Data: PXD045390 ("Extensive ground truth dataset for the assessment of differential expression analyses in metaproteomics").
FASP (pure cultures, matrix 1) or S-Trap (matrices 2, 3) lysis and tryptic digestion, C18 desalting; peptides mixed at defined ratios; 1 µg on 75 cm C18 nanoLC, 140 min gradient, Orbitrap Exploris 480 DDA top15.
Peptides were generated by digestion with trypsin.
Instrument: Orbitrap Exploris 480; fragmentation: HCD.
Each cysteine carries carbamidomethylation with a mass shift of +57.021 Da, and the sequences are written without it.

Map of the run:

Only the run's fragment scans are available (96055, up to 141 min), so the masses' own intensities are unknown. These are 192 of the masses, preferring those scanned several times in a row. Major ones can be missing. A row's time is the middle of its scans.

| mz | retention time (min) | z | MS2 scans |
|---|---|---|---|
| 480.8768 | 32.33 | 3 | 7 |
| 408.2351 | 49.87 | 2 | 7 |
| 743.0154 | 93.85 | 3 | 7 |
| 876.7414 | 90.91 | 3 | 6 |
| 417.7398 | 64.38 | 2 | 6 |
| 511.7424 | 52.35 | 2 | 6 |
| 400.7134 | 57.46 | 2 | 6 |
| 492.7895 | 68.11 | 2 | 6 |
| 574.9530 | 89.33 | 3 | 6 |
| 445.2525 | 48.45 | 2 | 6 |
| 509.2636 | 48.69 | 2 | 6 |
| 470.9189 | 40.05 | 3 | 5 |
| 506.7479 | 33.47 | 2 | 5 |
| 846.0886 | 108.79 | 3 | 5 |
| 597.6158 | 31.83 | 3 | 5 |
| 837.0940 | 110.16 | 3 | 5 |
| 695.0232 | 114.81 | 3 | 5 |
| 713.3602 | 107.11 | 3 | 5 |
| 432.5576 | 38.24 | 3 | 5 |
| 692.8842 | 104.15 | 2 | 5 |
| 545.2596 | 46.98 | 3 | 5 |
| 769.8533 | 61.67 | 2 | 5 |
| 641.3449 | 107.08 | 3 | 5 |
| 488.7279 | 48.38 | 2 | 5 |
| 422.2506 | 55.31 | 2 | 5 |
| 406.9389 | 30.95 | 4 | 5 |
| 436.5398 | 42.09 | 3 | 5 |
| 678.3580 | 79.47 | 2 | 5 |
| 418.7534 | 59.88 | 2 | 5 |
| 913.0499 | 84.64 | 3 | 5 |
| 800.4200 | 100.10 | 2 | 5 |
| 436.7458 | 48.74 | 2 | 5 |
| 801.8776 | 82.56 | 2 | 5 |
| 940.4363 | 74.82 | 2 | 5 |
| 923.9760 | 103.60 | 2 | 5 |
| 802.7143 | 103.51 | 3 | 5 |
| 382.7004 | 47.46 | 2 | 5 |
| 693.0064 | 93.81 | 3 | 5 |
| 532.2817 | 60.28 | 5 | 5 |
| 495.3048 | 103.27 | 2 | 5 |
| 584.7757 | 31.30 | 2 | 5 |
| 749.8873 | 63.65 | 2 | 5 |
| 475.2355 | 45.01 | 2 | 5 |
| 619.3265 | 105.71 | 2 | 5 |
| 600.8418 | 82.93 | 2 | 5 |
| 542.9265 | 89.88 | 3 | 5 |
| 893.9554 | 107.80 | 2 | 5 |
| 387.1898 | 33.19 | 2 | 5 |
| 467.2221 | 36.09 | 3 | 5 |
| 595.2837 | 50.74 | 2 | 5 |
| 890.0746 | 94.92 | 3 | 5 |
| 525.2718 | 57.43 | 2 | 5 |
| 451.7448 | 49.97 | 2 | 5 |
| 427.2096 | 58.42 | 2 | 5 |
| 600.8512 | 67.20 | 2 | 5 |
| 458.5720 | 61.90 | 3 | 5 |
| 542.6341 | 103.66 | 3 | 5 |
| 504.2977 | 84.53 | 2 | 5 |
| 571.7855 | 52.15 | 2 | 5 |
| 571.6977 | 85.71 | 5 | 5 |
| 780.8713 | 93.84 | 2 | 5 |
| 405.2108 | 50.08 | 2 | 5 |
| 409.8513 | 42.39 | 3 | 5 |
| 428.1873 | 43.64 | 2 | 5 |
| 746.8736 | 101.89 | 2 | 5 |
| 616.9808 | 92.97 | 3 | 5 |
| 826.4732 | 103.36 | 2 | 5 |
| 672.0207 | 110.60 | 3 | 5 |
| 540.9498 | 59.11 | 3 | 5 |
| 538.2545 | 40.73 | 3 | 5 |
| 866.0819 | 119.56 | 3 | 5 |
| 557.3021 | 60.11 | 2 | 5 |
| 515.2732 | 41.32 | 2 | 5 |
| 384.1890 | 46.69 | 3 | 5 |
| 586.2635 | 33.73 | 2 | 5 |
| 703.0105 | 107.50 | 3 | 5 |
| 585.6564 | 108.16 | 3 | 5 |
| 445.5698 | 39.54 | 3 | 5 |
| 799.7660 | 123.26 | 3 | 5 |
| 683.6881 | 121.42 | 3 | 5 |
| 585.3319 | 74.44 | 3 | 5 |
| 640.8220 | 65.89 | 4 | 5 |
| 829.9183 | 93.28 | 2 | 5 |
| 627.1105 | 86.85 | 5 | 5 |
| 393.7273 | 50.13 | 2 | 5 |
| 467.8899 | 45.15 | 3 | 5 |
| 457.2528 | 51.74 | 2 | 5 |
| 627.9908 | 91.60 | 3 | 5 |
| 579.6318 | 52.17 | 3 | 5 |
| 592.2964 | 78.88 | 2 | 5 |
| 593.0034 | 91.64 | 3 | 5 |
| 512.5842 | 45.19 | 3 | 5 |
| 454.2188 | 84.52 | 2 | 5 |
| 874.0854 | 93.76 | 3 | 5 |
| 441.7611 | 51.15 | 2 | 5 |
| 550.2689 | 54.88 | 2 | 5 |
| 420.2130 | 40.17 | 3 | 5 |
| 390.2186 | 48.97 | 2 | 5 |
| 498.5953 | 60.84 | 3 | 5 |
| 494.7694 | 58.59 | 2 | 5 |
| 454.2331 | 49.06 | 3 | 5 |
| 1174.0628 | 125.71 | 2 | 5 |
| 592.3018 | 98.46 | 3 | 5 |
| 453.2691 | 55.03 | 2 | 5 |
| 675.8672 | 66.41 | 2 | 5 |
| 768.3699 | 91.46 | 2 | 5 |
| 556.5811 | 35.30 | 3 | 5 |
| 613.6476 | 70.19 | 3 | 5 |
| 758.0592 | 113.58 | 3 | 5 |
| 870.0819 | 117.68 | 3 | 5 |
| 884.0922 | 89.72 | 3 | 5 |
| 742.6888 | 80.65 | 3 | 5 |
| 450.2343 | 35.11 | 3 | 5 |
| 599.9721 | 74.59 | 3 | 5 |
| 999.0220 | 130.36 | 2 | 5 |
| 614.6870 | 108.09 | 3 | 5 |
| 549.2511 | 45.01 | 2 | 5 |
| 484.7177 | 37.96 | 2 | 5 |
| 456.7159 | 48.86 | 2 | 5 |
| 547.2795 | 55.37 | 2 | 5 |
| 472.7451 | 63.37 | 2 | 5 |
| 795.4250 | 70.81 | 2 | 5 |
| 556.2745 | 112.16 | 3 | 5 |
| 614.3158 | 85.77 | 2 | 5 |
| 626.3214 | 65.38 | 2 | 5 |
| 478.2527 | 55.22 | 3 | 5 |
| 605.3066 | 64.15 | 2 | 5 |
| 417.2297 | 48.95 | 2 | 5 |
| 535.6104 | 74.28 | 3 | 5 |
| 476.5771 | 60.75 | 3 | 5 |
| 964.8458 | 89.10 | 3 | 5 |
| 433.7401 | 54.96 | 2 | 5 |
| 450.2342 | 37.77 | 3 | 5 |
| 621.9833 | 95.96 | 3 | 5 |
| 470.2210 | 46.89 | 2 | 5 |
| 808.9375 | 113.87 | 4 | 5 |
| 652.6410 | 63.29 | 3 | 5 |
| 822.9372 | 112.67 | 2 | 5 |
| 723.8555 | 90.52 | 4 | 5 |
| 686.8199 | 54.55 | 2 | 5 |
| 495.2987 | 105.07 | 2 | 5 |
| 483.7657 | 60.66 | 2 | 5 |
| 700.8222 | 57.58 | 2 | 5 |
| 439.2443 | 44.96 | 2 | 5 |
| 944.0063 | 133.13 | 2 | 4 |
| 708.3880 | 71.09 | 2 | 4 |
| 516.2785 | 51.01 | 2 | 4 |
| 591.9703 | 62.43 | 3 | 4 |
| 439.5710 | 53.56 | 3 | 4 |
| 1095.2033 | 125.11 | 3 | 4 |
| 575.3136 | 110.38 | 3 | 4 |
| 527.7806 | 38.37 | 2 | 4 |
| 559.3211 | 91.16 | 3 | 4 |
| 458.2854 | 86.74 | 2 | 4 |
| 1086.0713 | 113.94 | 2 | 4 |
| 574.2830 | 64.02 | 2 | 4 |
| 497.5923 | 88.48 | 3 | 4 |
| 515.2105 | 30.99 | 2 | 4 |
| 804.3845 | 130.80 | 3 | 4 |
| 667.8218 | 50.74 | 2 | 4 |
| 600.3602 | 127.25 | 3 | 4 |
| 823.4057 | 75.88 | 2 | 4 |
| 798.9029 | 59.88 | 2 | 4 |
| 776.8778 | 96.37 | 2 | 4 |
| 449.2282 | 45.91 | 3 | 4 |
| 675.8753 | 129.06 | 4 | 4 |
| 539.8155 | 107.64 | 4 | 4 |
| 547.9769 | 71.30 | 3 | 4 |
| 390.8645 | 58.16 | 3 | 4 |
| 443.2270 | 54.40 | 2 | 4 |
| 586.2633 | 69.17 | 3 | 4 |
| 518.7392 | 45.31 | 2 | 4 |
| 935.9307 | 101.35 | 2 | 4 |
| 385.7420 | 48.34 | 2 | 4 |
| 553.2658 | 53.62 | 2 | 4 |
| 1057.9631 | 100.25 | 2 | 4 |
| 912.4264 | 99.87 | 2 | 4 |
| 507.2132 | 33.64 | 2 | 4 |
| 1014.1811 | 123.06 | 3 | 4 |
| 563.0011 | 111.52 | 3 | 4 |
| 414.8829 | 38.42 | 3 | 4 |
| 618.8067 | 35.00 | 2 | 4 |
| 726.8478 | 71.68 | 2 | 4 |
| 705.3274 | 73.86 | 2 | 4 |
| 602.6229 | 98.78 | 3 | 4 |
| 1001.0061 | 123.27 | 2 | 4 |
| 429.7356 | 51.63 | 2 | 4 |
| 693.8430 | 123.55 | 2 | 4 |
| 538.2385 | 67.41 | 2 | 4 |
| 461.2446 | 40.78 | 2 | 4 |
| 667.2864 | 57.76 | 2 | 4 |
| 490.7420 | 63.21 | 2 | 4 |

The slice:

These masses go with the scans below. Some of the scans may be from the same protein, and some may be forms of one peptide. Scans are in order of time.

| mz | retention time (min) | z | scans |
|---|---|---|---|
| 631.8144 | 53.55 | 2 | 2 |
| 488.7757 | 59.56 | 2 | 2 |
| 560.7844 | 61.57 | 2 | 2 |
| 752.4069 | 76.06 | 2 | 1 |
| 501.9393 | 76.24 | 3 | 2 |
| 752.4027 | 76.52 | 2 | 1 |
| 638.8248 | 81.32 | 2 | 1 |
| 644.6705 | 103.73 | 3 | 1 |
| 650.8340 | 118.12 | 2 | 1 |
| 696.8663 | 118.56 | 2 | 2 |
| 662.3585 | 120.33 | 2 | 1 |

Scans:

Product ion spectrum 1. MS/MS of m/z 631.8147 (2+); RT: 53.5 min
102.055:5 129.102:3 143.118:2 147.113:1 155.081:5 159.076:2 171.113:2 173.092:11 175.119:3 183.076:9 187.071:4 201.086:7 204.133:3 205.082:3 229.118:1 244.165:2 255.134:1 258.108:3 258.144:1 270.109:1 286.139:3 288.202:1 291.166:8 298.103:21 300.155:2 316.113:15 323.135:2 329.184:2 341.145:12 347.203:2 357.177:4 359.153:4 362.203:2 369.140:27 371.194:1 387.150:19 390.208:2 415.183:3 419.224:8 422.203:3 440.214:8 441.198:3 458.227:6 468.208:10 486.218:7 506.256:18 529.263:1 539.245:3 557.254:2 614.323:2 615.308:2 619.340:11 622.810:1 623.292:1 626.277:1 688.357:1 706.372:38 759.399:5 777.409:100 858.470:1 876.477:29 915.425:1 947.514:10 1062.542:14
Best candidate: EADAVASISGASGK
Probability: 99%
Source protein: Cationic solute-binding component of ABC transporter (RL3052, Q1MET5, Rhizobium johnstonii)
Fragment assignments:
777.409 y9
706.372 y8
876.477 y10
369.140 b4-H2O
298.103 b3-H2O
387.150 b4
506.256 y6
316.113 b3
1062.542 y12
173.092 a2
619.340 y7
947.514 y11
468.208 b5-H2O
183.076 b2-H2O
291.166 y3
419.224 y5
486.218 b5
201.086 b2
102.055 a1
759.399 y9-H2O
187.071 int. AD
357.177 int. ADAV
359.153 a4
286.139 int. DAV
204.133 y2
258.108 int. ADA
129.102 y1-H2O
539.245 b6-H2O
171.113 int. AV
143.118 int. AV-CO
362.203 y4
557.254 b6
329.184 int. AVAS
159.076 int. AS
147.113 y1
688.357 y8-H2O
626.277 b7-H2O
858.470 y10-H2O
258.144 int. VAS
622.810 precursor-H2O²⁺
529.263 a6

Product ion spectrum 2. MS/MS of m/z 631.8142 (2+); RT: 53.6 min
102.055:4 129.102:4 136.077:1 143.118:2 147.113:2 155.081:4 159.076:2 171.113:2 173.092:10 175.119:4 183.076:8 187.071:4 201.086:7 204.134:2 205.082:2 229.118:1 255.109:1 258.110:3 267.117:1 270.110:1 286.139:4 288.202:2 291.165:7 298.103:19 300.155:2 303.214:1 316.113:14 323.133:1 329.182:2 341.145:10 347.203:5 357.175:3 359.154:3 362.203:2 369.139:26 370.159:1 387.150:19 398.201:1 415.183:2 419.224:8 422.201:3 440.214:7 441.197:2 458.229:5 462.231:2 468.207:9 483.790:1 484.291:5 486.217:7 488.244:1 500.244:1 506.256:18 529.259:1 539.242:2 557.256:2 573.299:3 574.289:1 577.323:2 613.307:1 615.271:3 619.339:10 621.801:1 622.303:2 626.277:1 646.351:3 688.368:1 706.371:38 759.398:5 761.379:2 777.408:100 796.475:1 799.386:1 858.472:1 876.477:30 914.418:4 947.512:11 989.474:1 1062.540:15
Same precursor as scan 1 and at about the same time. Recurring here: that scan's y5, y6, y7, y8, y9, y10, y11 and y12.
Best candidate: EADAVASISGASGK
Probability: 99%
Source protein: Cationic solute-binding component of ABC transporter (RL3052, Q1MET5, Rhizobium johnstonii)
Fragment assignments:
777.408 y9
706.371 y8
876.477 y10
369.139 b4-H2O
298.103 b3-H2O
387.150 b4
506.256 y6
1062.540 y12
316.113 b3
947.512 y11
619.339 y7
173.092 a2
468.207 b5-H2O
183.076 b2-H2O
419.224 y5
291.165 y3
486.217 b5
201.086 b2
759.398 y9-H2O
102.055 a1
187.071 int. AD
129.102 y1-H2O
286.139 int. DAV
359.154 a4
258.110 int. ADA
357.175 int. ADAV
539.242 b6-H2O
204.134 y2
171.113 int. AV
329.182 int. AVAS
362.203 y4
143.118 int. AV-CO
147.113 y1
557.256 b6
159.076 int. AS
858.472 y10-H2O
529.259 a6
626.277 b7-H2O
488.244 y6-H2O

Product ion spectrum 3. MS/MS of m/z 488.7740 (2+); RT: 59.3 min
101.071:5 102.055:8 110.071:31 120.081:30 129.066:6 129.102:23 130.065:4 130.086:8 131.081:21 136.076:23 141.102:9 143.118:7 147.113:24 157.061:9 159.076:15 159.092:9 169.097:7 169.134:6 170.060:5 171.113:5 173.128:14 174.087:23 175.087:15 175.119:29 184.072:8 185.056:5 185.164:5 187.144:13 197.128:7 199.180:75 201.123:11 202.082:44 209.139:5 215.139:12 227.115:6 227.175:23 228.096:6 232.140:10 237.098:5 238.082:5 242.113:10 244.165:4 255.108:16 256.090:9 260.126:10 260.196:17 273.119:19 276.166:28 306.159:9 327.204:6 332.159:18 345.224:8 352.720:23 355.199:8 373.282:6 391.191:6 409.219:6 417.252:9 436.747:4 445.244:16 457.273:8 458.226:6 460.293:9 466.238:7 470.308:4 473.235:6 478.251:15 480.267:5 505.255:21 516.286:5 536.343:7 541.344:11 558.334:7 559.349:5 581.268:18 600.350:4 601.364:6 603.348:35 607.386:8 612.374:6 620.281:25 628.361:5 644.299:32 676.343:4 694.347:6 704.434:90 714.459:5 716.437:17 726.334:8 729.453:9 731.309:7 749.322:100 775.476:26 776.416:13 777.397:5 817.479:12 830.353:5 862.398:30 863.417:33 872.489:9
Best candidate: NSAPAYILK
Probability: 99%
Source protein: Cationic solute-binding component of ABC transporter (RL3052, Q1MET5, Rhizobium johnstonii)
Fragment assignments:
704.434 y6
202.082 b2
775.476 y7
147.113 y1
352.720 y6²⁺
174.087 a2
129.102 y1-H2O
136.076 immonium Y
273.119 b3
332.159 int. PAY
260.196 y2
255.108 b3-H2O
445.244 int. PAYI
256.090 b3-NH3
130.086 y1-NH3
184.072 b2-H2O
607.386 y5
536.343 y4
373.282 y3
480.267 precursor-NH3²⁺
185.056 b2-NH3
Apparently also in the isolation window: SATLIVDTR [z=2] - b2 159.076, y1 175.119, b3 260.126, y2 276.166, y3 391.191, y5 603.348, y7 817.479

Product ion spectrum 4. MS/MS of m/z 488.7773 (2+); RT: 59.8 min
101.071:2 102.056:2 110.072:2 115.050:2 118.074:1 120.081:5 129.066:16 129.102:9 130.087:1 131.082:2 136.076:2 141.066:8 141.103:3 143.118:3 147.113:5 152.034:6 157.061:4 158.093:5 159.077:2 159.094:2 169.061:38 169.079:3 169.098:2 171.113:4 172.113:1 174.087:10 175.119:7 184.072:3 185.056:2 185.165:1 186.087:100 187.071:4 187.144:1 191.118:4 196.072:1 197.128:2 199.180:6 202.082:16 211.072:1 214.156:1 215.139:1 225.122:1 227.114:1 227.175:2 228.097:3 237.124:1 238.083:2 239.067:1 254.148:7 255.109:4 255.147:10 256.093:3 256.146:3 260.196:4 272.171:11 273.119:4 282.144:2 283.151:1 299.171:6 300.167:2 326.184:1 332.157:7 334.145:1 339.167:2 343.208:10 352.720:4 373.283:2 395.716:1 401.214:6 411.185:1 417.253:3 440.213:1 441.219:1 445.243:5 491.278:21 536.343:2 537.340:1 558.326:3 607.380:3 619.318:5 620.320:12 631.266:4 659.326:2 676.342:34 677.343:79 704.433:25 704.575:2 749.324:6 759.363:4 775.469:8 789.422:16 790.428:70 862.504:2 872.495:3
The same precursor as scan 3 and at about the same time. The peaks in common include that scan's y1, y2, y3, y4, y5, y6, y6²⁺ and y7.
Best candidate: NSAPAYILK
Probability: 90%
Source protein: Cationic solute-binding component of ABC transporter (RL3052, Q1MET5, Rhizobium johnstonii)
Fragment assignments:
704.433 y6
202.082 b2
174.087 a2
129.102 y1-H2O
775.469 y7
147.113 y1
273.119 b3
352.720 y6²⁺
255.109 b3-H2O
260.196 y2
256.093 b3-NH3
607.380 y5
184.072 b2-H2O
373.283 y3
536.343 y4
862.504 y8
136.076 immonium Y
185.056 b2-NH3
130.087 y1-NH3
Apparently also in the isolation window: GQLGEFAPR [z=2] - y1 175.119, b2 186.087, y2 272.171, b3 299.171, y3 343.208, y5 619.318, y6 676.342, y7 789.422

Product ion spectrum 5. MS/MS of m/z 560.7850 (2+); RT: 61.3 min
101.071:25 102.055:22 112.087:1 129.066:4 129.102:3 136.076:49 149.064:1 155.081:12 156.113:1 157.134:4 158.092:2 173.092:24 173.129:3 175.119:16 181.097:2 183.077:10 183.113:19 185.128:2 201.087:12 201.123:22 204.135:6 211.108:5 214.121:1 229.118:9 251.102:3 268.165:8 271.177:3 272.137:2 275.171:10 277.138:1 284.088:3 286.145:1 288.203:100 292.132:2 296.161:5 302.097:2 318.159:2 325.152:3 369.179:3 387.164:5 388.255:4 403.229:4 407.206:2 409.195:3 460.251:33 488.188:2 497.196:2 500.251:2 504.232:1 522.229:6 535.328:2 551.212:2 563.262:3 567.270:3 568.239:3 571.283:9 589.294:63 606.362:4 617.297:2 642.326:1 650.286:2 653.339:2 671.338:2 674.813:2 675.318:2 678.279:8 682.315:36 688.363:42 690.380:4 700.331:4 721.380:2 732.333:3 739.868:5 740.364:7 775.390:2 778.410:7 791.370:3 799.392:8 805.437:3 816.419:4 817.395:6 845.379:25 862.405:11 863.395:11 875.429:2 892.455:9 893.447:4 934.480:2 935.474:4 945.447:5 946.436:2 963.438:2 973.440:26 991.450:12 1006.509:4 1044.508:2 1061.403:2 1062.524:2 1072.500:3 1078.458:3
Best candidate: EVNGDAFIAGK
Probability: 90%
Source protein: Cationic solute-binding component of ABC transporter (RL3052, Q1MET5, Rhizobium johnstonii)
Fragment assignments:
201.123 a2
102.055 a1
275.171 y3
229.118 b2
892.455 y9
268.165 y5²⁺
778.410 y8
204.135 y2
211.108 b2-H2O
606.362 y6
388.255 y4
325.152 b3-H2O
129.102 y1-H2O
568.239 b6-H2O
535.328 y5
497.196 b5-H2O
721.380 y7
875.429 y9-NH3
Apparently also in the isolation window: EAIDRDYQVEGDLR [z=3] - y1 175.119, b2 201.087, y2 288.203, y3 403.229, y4 460.251, y5 589.294, y6 688.363, b6 700.331, y7 816.419, b7 863.395, b8 991.450

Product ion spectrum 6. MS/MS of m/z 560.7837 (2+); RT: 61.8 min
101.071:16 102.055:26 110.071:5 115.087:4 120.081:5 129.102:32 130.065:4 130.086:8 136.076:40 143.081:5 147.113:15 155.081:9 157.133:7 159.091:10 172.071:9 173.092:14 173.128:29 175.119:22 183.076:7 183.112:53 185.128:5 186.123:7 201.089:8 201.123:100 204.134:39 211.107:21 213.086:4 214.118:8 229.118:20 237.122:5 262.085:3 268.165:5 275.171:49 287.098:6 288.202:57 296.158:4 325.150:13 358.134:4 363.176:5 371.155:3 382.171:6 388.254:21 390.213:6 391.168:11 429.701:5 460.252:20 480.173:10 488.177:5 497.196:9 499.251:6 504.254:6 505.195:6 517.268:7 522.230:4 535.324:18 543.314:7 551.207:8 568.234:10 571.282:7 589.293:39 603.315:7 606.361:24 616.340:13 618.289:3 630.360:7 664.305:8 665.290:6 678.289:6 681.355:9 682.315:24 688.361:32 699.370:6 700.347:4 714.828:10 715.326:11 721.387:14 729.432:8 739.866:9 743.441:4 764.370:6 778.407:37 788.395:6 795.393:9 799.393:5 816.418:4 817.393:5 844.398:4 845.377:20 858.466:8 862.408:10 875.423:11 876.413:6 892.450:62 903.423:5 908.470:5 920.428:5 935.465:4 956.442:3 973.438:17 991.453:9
The same precursor as scan 5 and at about the same time. Recurring here: that scan's y3, y4, y5, y5²⁺, y6, y7, y8 and y9.
Best candidate: EVNGDAFIAGK
Probability: 99%
Source protein: Cationic solute-binding component of ABC transporter (RL3052, Q1MET5, Rhizobium johnstonii)
Fragment assignments:
201.123 a2
892.450 y9
275.171 y3
204.134 y2
778.407 y8
129.102 y1-H2O
102.055 a1
606.361 y6
211.107 b2-H2O
388.254 y4
229.118 b2
535.324 y5
147.113 y1
721.387 y7
325.150 b3-H2O
875.423 y9-NH3
568.234 b6-H2O
497.196 b5-H2O
130.086 y1-NH3
186.123 y2-H2O
287.098 int. NGD
382.171 b4-H2O
120.081 immonium F
268.165 y5²⁺
358.134 int. NGDA
956.442 b10-H2O
Apparently also in the isolation window: EAIDRDYQVEGDLR [z=3] - y1 175.119, b2 201.089, y2 288.202, y4 460.252, y5 589.293, y6 688.361, y7 816.418

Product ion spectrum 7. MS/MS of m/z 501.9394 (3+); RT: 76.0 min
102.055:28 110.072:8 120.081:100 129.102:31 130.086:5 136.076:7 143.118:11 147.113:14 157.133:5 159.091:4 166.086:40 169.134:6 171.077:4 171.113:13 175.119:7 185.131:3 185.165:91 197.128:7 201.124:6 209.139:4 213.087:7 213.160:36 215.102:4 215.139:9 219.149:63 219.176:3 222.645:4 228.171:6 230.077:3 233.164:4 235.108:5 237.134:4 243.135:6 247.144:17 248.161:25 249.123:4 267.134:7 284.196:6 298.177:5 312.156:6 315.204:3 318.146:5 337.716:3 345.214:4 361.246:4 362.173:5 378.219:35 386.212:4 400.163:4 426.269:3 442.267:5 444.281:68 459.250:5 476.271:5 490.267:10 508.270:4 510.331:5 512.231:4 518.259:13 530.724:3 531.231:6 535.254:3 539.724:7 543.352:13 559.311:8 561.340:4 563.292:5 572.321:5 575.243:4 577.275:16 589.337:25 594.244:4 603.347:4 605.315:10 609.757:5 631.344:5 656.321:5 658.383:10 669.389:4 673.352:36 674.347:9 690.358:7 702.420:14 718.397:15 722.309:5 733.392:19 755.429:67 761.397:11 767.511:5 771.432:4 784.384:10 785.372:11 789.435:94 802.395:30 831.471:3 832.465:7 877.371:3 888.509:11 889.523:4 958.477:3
Best candidate: VKVDFLENDPVTK
Probability: 99%
Source protein: Cationic solute-binding component of ABC transporter (RL3052, Q1MET5, Rhizobium johnstonii)
Fragment assignments:
120.081 immonium F
444.281 y4
673.352 y6
129.102 y1-H2O
802.395 y7
102.055 immonium E
589.337 b5
248.161 y2
702.420 b6
147.113 y1
785.372 y7-NH3
490.267 int. KVDF
784.384 y7-H2O
559.311 y5
312.156 int. DPV
228.171 b2
298.177 int. PVT
362.173 int. VDF
656.321 y6-NH3
130.086 y1-NH3
442.267 b4
222.645 y4²⁺
561.340 a5
831.471 b7
426.269 y4-H2O

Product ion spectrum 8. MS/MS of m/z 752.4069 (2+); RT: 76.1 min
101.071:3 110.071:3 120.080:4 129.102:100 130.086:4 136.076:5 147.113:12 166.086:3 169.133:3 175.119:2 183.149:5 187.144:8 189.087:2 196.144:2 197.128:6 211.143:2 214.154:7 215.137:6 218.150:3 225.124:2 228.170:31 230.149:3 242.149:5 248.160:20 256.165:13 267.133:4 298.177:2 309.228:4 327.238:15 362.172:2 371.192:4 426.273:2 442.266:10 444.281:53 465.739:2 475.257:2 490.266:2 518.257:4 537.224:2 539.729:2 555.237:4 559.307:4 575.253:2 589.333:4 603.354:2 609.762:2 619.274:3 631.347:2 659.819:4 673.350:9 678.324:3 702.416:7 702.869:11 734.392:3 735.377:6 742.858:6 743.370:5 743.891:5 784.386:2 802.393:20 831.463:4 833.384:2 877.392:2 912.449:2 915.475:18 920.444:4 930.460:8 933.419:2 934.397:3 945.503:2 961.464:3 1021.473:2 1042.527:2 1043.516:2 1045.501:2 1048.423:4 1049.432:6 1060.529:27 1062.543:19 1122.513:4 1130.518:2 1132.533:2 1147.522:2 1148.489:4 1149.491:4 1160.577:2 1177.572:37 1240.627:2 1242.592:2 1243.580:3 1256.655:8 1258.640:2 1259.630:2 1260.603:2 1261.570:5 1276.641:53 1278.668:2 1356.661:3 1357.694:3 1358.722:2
Same neutral mass as scan 7, at another charge and at about the same time. Recurring here: scan 7's b6, b7, y1, y2, y4, y5, y6 and y7.
Best candidate: VKVDFLENDPVTK
Probability: 99%
Source protein: Cationic solute-binding component of ABC transporter (RL3052, Q1MET5, Rhizobium johnstonii)
Fragment assignments:
129.102 y1-H2O
444.281 y4
1276.641 y11
1177.572 y10
228.170 b2
1060.529 b9
248.160 y2
802.393 y7
1062.543 y9
915.475 y8
327.238 b3
147.113 y1
702.869 y12²⁺
442.266 b4
673.350 y6
1256.655 b11
702.416 b6
197.128 int. PV
743.891 precursor-NH3²⁺
589.333 b5
831.463 b7
559.307 y5
120.080 immonium F
130.086 y1-NH3
309.228 b3-H2O
169.133 int. PV-CO
1357.694 b12
230.149 y2-H2O
298.177 int. PVT
784.386 y7-H2O
362.172 int. VDF
945.503 b8
1042.527 b9-H2O
426.273 y4-H2O
490.266 int. KVDF
475.257 int. VDFL
211.143 b2-NH3

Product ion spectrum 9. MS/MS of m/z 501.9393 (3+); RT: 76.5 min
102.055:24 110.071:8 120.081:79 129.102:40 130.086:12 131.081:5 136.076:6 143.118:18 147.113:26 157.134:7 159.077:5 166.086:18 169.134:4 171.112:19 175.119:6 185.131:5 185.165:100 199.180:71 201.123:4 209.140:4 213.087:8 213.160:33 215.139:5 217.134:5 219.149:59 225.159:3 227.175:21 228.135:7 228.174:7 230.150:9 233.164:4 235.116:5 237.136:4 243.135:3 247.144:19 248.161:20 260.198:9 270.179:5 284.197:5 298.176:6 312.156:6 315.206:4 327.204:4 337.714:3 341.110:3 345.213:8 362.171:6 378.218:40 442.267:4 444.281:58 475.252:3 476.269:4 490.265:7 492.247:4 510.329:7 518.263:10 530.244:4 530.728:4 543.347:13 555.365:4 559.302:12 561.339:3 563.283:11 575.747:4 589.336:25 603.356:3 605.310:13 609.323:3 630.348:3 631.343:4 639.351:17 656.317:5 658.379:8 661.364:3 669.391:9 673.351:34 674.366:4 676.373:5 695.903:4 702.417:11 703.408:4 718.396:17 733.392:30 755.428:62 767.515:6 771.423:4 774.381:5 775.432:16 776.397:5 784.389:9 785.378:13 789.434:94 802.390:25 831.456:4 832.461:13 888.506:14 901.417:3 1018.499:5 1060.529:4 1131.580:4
The same precursor as scan 7 and at about the same time. Recurring here: scan 7's b6, b7, y1, y2, y4, y5, y6 and y7.
Best candidate: VKVDFLENDPVTK
Probability: 99%
Source protein: Cationic solute-binding component of ABC transporter (RL3052, Q1MET5, Rhizobium johnstonii)
Fragment assignments:
120.081 immonium F
444.281 y4
129.102 y1-H2O
673.351 y6
147.113 y1
589.336 b5
802.390 y7
102.055 immonium E
248.161 y2
785.378 y7-NH3
130.086 y1-NH3
559.302 y5
702.417 b6
784.389 y7-H2O
230.150 y2-H2O
228.174 b2
490.265 int. KVDF
312.156 int. DPV
362.171 int. VDF
298.176 int. PVT
656.317 y6-NH3
831.456 b7
1060.529 b9
442.267 b4
475.252 int. VDFL
561.339 a5

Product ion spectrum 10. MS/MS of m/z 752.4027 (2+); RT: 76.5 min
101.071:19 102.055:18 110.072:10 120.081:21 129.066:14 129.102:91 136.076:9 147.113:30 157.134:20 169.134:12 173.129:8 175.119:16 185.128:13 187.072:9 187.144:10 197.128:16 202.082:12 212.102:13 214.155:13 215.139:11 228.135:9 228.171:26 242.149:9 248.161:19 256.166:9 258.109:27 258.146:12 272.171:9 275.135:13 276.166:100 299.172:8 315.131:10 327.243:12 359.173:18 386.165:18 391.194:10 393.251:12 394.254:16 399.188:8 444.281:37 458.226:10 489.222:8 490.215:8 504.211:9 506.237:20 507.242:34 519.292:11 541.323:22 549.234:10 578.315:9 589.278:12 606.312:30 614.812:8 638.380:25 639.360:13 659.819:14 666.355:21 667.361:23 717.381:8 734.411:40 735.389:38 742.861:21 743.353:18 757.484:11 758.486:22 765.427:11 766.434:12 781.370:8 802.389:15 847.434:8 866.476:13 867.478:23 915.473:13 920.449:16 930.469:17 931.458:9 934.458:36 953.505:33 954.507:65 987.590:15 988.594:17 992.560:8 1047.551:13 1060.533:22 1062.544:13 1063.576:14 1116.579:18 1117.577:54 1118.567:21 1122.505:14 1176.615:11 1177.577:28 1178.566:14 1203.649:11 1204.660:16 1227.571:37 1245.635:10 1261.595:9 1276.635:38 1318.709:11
Same neutral mass as scan 9, at another charge and at about the same time. The peaks in common include that scan's b2, b9, y1, y2, y4 and y7.
Best candidate: VKVDFLENDPVTK
Probability: 90%
Source protein: Cationic solute-binding component of ABC transporter (RL3052, Q1MET5, Rhizobium johnstonii)
Fragment assignments:
129.102 y1-H2O
1276.635 y11
444.281 y4
147.113 y1
1177.577 y10
228.171 b2
1060.533 b9
120.081 immonium F
248.161 y2
102.055 immonium E
802.389 y7
915.473 y8
1062.544 y9
327.243 b3

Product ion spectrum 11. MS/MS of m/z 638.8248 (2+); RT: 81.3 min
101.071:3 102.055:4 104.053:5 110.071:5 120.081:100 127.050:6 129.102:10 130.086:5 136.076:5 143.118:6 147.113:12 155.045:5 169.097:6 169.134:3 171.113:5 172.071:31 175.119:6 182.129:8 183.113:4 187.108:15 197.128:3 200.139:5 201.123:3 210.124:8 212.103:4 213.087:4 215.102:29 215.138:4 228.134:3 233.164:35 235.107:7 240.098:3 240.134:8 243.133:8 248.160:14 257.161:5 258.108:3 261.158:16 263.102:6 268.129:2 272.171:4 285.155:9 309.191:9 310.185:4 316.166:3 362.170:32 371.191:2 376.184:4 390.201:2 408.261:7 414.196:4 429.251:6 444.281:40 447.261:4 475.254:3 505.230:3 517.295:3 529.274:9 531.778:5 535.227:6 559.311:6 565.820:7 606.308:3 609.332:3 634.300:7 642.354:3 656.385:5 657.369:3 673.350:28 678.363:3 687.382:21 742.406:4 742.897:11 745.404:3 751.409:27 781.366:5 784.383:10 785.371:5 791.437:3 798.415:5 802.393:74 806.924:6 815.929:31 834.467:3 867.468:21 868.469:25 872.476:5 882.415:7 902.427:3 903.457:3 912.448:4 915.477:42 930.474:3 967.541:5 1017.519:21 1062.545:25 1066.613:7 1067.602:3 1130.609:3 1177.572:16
Against scan 10, this peptide measures about 227.16 Da lighter. Recurring here: scan 10's y1, y2, y4, y7, y8, y9 and y10.
Best candidate: VDFLENDPVTK
Probability: 99%
Source protein: Cationic solute-binding component of ABC transporter (RL3052, Q1MET5, Rhizobium johnstonii)
Fragment assignments:
120.081 immonium F
802.393 y7
915.477 y8
444.281 y4
233.164 int. FL-CO
362.170 b3
215.102 b2
673.350 y6
1062.545 y9
1177.572 y10
261.158 int. FL
187.108 a2
248.160 y2
147.113 y1
129.102 y1-H2O
784.383 y7-H2O
243.133 int. LE
235.107 int. DF-CO
263.102 int. DF
559.311 y5
531.778 y9²⁺
785.371 y7-NH3
130.086 y1-NH3
376.184 int. DFL
215.138 int. LE-CO
102.055 immonium E
183.113 int. VT-H2O
447.261 a4
213.087 int. DP
197.128 int. PV
505.230 int. DFLE
201.123 int. VT
475.254 b4
169.134 int. PV-CO
390.201 int. FLE
Apparently also in the isolation window: GTSDDKGQLMTFVEACR [z=3] - y1 175.119, y4 535.227, y5 634.300, y6 781.366, y7 882.415

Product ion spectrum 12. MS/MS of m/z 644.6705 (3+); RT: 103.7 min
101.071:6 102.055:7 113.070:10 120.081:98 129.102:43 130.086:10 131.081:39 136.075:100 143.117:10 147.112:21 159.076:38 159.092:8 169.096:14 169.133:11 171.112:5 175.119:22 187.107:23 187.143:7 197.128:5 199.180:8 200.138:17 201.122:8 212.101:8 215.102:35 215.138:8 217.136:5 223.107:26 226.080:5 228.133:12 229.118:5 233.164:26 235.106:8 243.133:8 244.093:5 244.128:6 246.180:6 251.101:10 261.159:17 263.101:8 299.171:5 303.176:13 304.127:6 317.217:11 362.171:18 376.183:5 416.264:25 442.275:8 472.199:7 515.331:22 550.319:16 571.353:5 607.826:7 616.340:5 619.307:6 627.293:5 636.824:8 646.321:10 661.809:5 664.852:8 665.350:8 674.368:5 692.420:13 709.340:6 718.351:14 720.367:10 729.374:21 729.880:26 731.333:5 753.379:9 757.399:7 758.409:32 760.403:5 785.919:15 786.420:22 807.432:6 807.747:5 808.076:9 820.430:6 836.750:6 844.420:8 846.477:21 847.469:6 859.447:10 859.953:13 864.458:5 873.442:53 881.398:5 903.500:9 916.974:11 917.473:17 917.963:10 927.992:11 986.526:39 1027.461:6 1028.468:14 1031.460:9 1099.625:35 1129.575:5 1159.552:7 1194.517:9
Against scan 11, the neutral mass is about 655.35 Da heavier. Recurring here: scan 11's b2, b3 and y1. Shifted by that mass, divided by the ion's charge: that scan's y2 to 903.500 (y8 here), y4 to 1099.625 (y10 here), y9²⁺ to 859.447 (y15²⁺ here).
Best candidate: VDFLENDPVTKELDAVK
Probability: 99%
Source protein: Cationic solute-binding component of ABC transporter (RL3052, Q1MET5, Rhizobium johnstonii)
Fragment assignments:
120.081 immonium F
129.102 y1-H2O
1099.625 y10
215.102 b2
729.880 y13²⁺+i
187.107 a2
786.420 y14²⁺+i
147.112 y1
729.374 y13²⁺
362.171 b3
917.473 y16²⁺+i
550.319 y10²⁺
785.919 y14²⁺
859.953 y15²⁺+i
916.974 y16²⁺
317.217 y3
859.447 y15²⁺
130.086 y1-NH3
720.367 y13-H2O²⁺
903.500 y8
665.350 y12²⁺+i
664.852 y12²⁺
102.055 immonium E
472.199 int. LEND
607.826 y11²⁺
246.180 y2
674.368 y6
376.183 int. DFL
Apparently also in the isolation window: ASYSDLIRDESDKLIDNEVIQR [z=4] - b2 159.076, y1 175.119, y2 303.176, y4 515.331, y6 758.409, y7 873.442, y8 986.526

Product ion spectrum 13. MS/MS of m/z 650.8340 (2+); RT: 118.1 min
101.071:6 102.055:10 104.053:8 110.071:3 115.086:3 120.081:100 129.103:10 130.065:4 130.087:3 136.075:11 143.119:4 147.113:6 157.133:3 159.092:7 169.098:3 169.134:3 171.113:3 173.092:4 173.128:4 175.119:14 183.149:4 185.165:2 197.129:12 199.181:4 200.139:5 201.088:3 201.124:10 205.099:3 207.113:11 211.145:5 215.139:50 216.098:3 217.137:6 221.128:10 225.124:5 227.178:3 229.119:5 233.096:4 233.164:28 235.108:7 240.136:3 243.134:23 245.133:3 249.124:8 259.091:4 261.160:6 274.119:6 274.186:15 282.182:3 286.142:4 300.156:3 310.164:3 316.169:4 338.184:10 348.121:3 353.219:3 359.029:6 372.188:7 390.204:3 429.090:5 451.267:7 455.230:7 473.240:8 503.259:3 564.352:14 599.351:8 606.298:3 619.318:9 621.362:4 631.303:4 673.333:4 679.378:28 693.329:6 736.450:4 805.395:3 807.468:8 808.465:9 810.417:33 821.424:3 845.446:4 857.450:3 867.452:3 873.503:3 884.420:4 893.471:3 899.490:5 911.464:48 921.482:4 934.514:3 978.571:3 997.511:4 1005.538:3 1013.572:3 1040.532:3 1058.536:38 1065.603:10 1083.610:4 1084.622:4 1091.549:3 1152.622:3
Best candidate: ELFTMDLIYR
Probability: 99%
Source protein: Cationic solute-binding component of ABC transporter (RL3052, Q1MET5, Rhizobium johnstonii)
Fragment assignments:
120.081 immonium F
215.139 a2
911.464 y7
1058.536 y8
810.417 y6
233.164 int. LF-CO
679.378 y5
243.134 b2
175.119 y1
564.352 y4
136.075 immonium Y
201.124 int. DL-CO
338.184 y2
102.055 a1
221.128 int. FT-CO
104.053 immonium M
473.240 b4-H2O
249.124 int. FT
451.267 y3
372.188 b3-H2O
261.160 int. LF
225.124 b2-H2O
229.119 int. DL
233.096 int. TM
199.181 int. LI-CO
390.204 b3
1040.532 y8-H2O
227.178 int. LI
205.099 int. TM-CO
348.121 int. TMD

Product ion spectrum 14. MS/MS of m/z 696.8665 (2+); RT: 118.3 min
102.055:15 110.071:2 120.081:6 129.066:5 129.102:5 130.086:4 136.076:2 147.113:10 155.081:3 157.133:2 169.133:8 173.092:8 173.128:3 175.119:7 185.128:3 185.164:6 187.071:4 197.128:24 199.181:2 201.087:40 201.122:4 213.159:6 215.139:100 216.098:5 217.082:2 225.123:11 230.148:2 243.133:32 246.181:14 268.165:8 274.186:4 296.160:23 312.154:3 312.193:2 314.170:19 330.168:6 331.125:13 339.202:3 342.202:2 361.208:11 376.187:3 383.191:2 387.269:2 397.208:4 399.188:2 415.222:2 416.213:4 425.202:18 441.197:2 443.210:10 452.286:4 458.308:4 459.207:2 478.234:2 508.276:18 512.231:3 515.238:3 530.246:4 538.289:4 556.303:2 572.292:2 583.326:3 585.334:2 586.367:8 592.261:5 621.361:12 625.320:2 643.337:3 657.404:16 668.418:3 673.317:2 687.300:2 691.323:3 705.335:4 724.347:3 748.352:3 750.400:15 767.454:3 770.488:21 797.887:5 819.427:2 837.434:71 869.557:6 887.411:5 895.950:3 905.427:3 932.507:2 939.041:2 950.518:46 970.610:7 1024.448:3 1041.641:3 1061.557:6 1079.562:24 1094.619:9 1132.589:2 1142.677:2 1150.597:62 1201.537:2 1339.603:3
Best candidate: EIAELSEIFDVK
Probability: 99%
Source protein: Cationic solute-binding component of ABC transporter (RL3052, Q1MET5, Rhizobium johnstonii)
Fragment assignments:
215.139 a2
837.434 y7
1150.597 y10
950.518 y8
201.087 int. AE
243.133 b2
1079.562 y9
296.160 b3-H2O
314.170 b3
508.276 y4
425.202 b4-H2O
102.055 a1
750.400 y6
246.181 y2
621.361 y5
225.123 b2-H2O
361.208 y3
443.210 b4
147.113 y1
173.092 int. AE-CO
120.081 immonium F
1061.557 y9-H2O
330.168 int. ELS
129.102 y1-H2O
201.122 int. LS
538.289 b5-H2O
130.086 y1-NH3
312.154 int. ELS-H2O
376.187 int. IFD
173.128 int. LS-CO
185.128 int. IA
932.507 y8-H2O
217.082 int. SE
625.320 b6-H2O
415.222 a4
819.427 y7-H2O
1132.589 y10-H2O
157.133 int. IA-CO
459.207 int. ELSE
Apparently also in the isolation window: TNDIAGDGTTTATVLAQAIVR [z=3] - y1 175.119, b2 216.098, y2 274.186, b3 331.125, y3 387.269, y4 458.308, y5 586.367, y6 657.404, y7 770.488, y8 869.557, y10 1041.641

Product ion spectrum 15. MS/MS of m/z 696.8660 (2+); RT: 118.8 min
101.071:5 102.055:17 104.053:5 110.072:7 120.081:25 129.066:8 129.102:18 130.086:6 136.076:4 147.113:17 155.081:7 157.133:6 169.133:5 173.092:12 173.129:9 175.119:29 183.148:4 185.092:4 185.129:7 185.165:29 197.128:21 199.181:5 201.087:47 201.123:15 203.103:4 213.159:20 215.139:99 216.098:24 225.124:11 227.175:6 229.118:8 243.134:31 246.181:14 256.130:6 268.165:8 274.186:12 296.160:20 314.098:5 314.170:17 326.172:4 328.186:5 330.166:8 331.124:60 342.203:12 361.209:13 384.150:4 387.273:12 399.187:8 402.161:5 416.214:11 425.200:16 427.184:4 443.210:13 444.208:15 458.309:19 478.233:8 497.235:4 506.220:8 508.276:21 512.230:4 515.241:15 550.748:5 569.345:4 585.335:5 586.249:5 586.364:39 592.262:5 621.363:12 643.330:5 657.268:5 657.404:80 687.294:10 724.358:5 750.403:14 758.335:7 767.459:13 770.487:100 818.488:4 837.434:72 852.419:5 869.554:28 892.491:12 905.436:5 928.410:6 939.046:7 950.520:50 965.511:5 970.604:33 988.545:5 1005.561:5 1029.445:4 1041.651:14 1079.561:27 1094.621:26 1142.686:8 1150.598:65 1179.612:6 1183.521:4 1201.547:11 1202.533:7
The same precursor as scan 14 and at about the same time. The peaks in common include that scan's y3, y4, y5, y6, y7, y8, y9 and y10.
Best candidate: EIAELSEIFDVK
Probability: 99%
Source protein: Cationic solute-binding component of ABC transporter (RL3052, Q1MET5, Rhizobium johnstonii)
Fragment assignments:
215.139 a2
837.434 y7
1150.598 y10
950.520 y8
243.134 b2
1079.561 y9
120.081 immonium F
508.276 y4
296.160 b3-H2O
129.102 y1-H2O
102.055 a1
314.170 b3
147.113 y1
425.200 b4-H2O
750.403 y6
246.181 y2
443.210 b4
361.209 y3
621.363 y5
225.124 b2-H2O
330.166 int. ELS
130.086 y1-NH3
643.330 b6
Apparently also in the isolation window: TNDIAGDGTTTATVLAQAIVR [z=3] - y1 175.119, b2 216.098, y2 274.186, b3 331.124, y3 387.273, b4 444.208, y4 458.309, b5 515.241, y5 586.364, y6 657.404, b7 687.294, y7 770.487, y8 869.554, y9 970.604, y11 1142.686

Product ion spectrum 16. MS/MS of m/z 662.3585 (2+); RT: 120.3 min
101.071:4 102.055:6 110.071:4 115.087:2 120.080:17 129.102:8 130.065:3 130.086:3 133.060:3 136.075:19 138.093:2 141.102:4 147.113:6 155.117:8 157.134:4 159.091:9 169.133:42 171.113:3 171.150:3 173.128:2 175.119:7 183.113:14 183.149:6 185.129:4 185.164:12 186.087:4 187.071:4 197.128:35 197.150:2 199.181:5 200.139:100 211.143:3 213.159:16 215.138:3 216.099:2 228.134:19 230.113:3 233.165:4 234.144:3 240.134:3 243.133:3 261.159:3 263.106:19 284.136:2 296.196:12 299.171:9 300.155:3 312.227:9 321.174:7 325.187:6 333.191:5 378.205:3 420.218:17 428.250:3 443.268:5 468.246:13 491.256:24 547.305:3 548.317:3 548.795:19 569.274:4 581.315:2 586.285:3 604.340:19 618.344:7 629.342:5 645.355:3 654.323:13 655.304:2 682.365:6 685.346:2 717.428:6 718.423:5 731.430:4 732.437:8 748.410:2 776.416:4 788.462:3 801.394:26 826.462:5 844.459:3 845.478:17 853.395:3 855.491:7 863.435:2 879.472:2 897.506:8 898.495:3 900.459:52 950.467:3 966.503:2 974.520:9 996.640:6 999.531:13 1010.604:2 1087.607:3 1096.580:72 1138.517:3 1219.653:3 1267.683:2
Best candidate: NLPVVFWFSSK
Probability: 99%
Source protein: Cationic solute-binding component of ABC transporter (RL3052, Q1MET5, Rhizobium johnstonii)
Fragment assignments:
200.139 a2
1096.580 y9
900.459 y7
169.133 int. PV-CO
197.128 int. PV
801.394 y6
491.256 y8-H2O²⁺
548.795 y9²⁺
228.134 b2
120.080 immonium F
654.323 y5
999.531 y8
468.246 y4
296.196 int. PVV
159.091 immonium W
129.102 y1-H2O
321.174 y3
325.187 b3
147.113 y1
183.149 int. LP-CO
629.342 int. PVVFW
776.416 int. PVVFWF
130.086 y1-NH3
211.143 int. LP
234.144 y2

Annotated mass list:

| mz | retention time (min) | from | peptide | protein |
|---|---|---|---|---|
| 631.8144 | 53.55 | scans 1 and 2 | EADAVASISGASGK | Cationic solute-binding component of ABC transporter (Q1MET5) |
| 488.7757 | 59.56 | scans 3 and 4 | NSAPAYILK | Cationic solute-binding component of ABC transporter (Q1MET5) |
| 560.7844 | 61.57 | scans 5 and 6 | EVNGDAFIAGK | Cationic solute-binding component of ABC transporter (Q1MET5) |
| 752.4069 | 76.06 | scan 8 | VKVDFLENDPVTK | Cationic solute-binding component of ABC transporter (Q1MET5) |
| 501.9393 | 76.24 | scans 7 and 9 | VKVDFLENDPVTK | Cationic solute-binding component of ABC transporter (Q1MET5) |
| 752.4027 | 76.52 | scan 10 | VKVDFLENDPVTK | Cationic solute-binding component of ABC transporter (Q1MET5) |
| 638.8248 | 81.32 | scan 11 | VDFLENDPVTK | Cationic solute-binding component of ABC transporter (Q1MET5) |
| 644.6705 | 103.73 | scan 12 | VDFLENDPVTKELDAVK | Cationic solute-binding component of ABC transporter (Q1MET5) |
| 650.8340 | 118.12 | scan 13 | ELFTMDLIYR | Cationic solute-binding component of ABC transporter (Q1MET5) |
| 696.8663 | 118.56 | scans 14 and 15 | EIAELSEIFDVK | Cationic solute-binding component of ABC transporter (Q1MET5) |
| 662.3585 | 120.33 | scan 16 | NLPVVFWFSSK | Cationic solute-binding component of ABC transporter (Q1MET5) |

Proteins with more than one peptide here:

- Scans 1, 2, 3, 4, 5, 6, 7, 8, 9, 10, 11, 12, 13, 14, 15 and 16: 9 peptides of Cationic solute-binding component of ABC transporter (RL3052, Q1MET5, Rhizobium johnstonii). These scans cover residues 158-179, 193-237 and 284-302 of its 338 residues.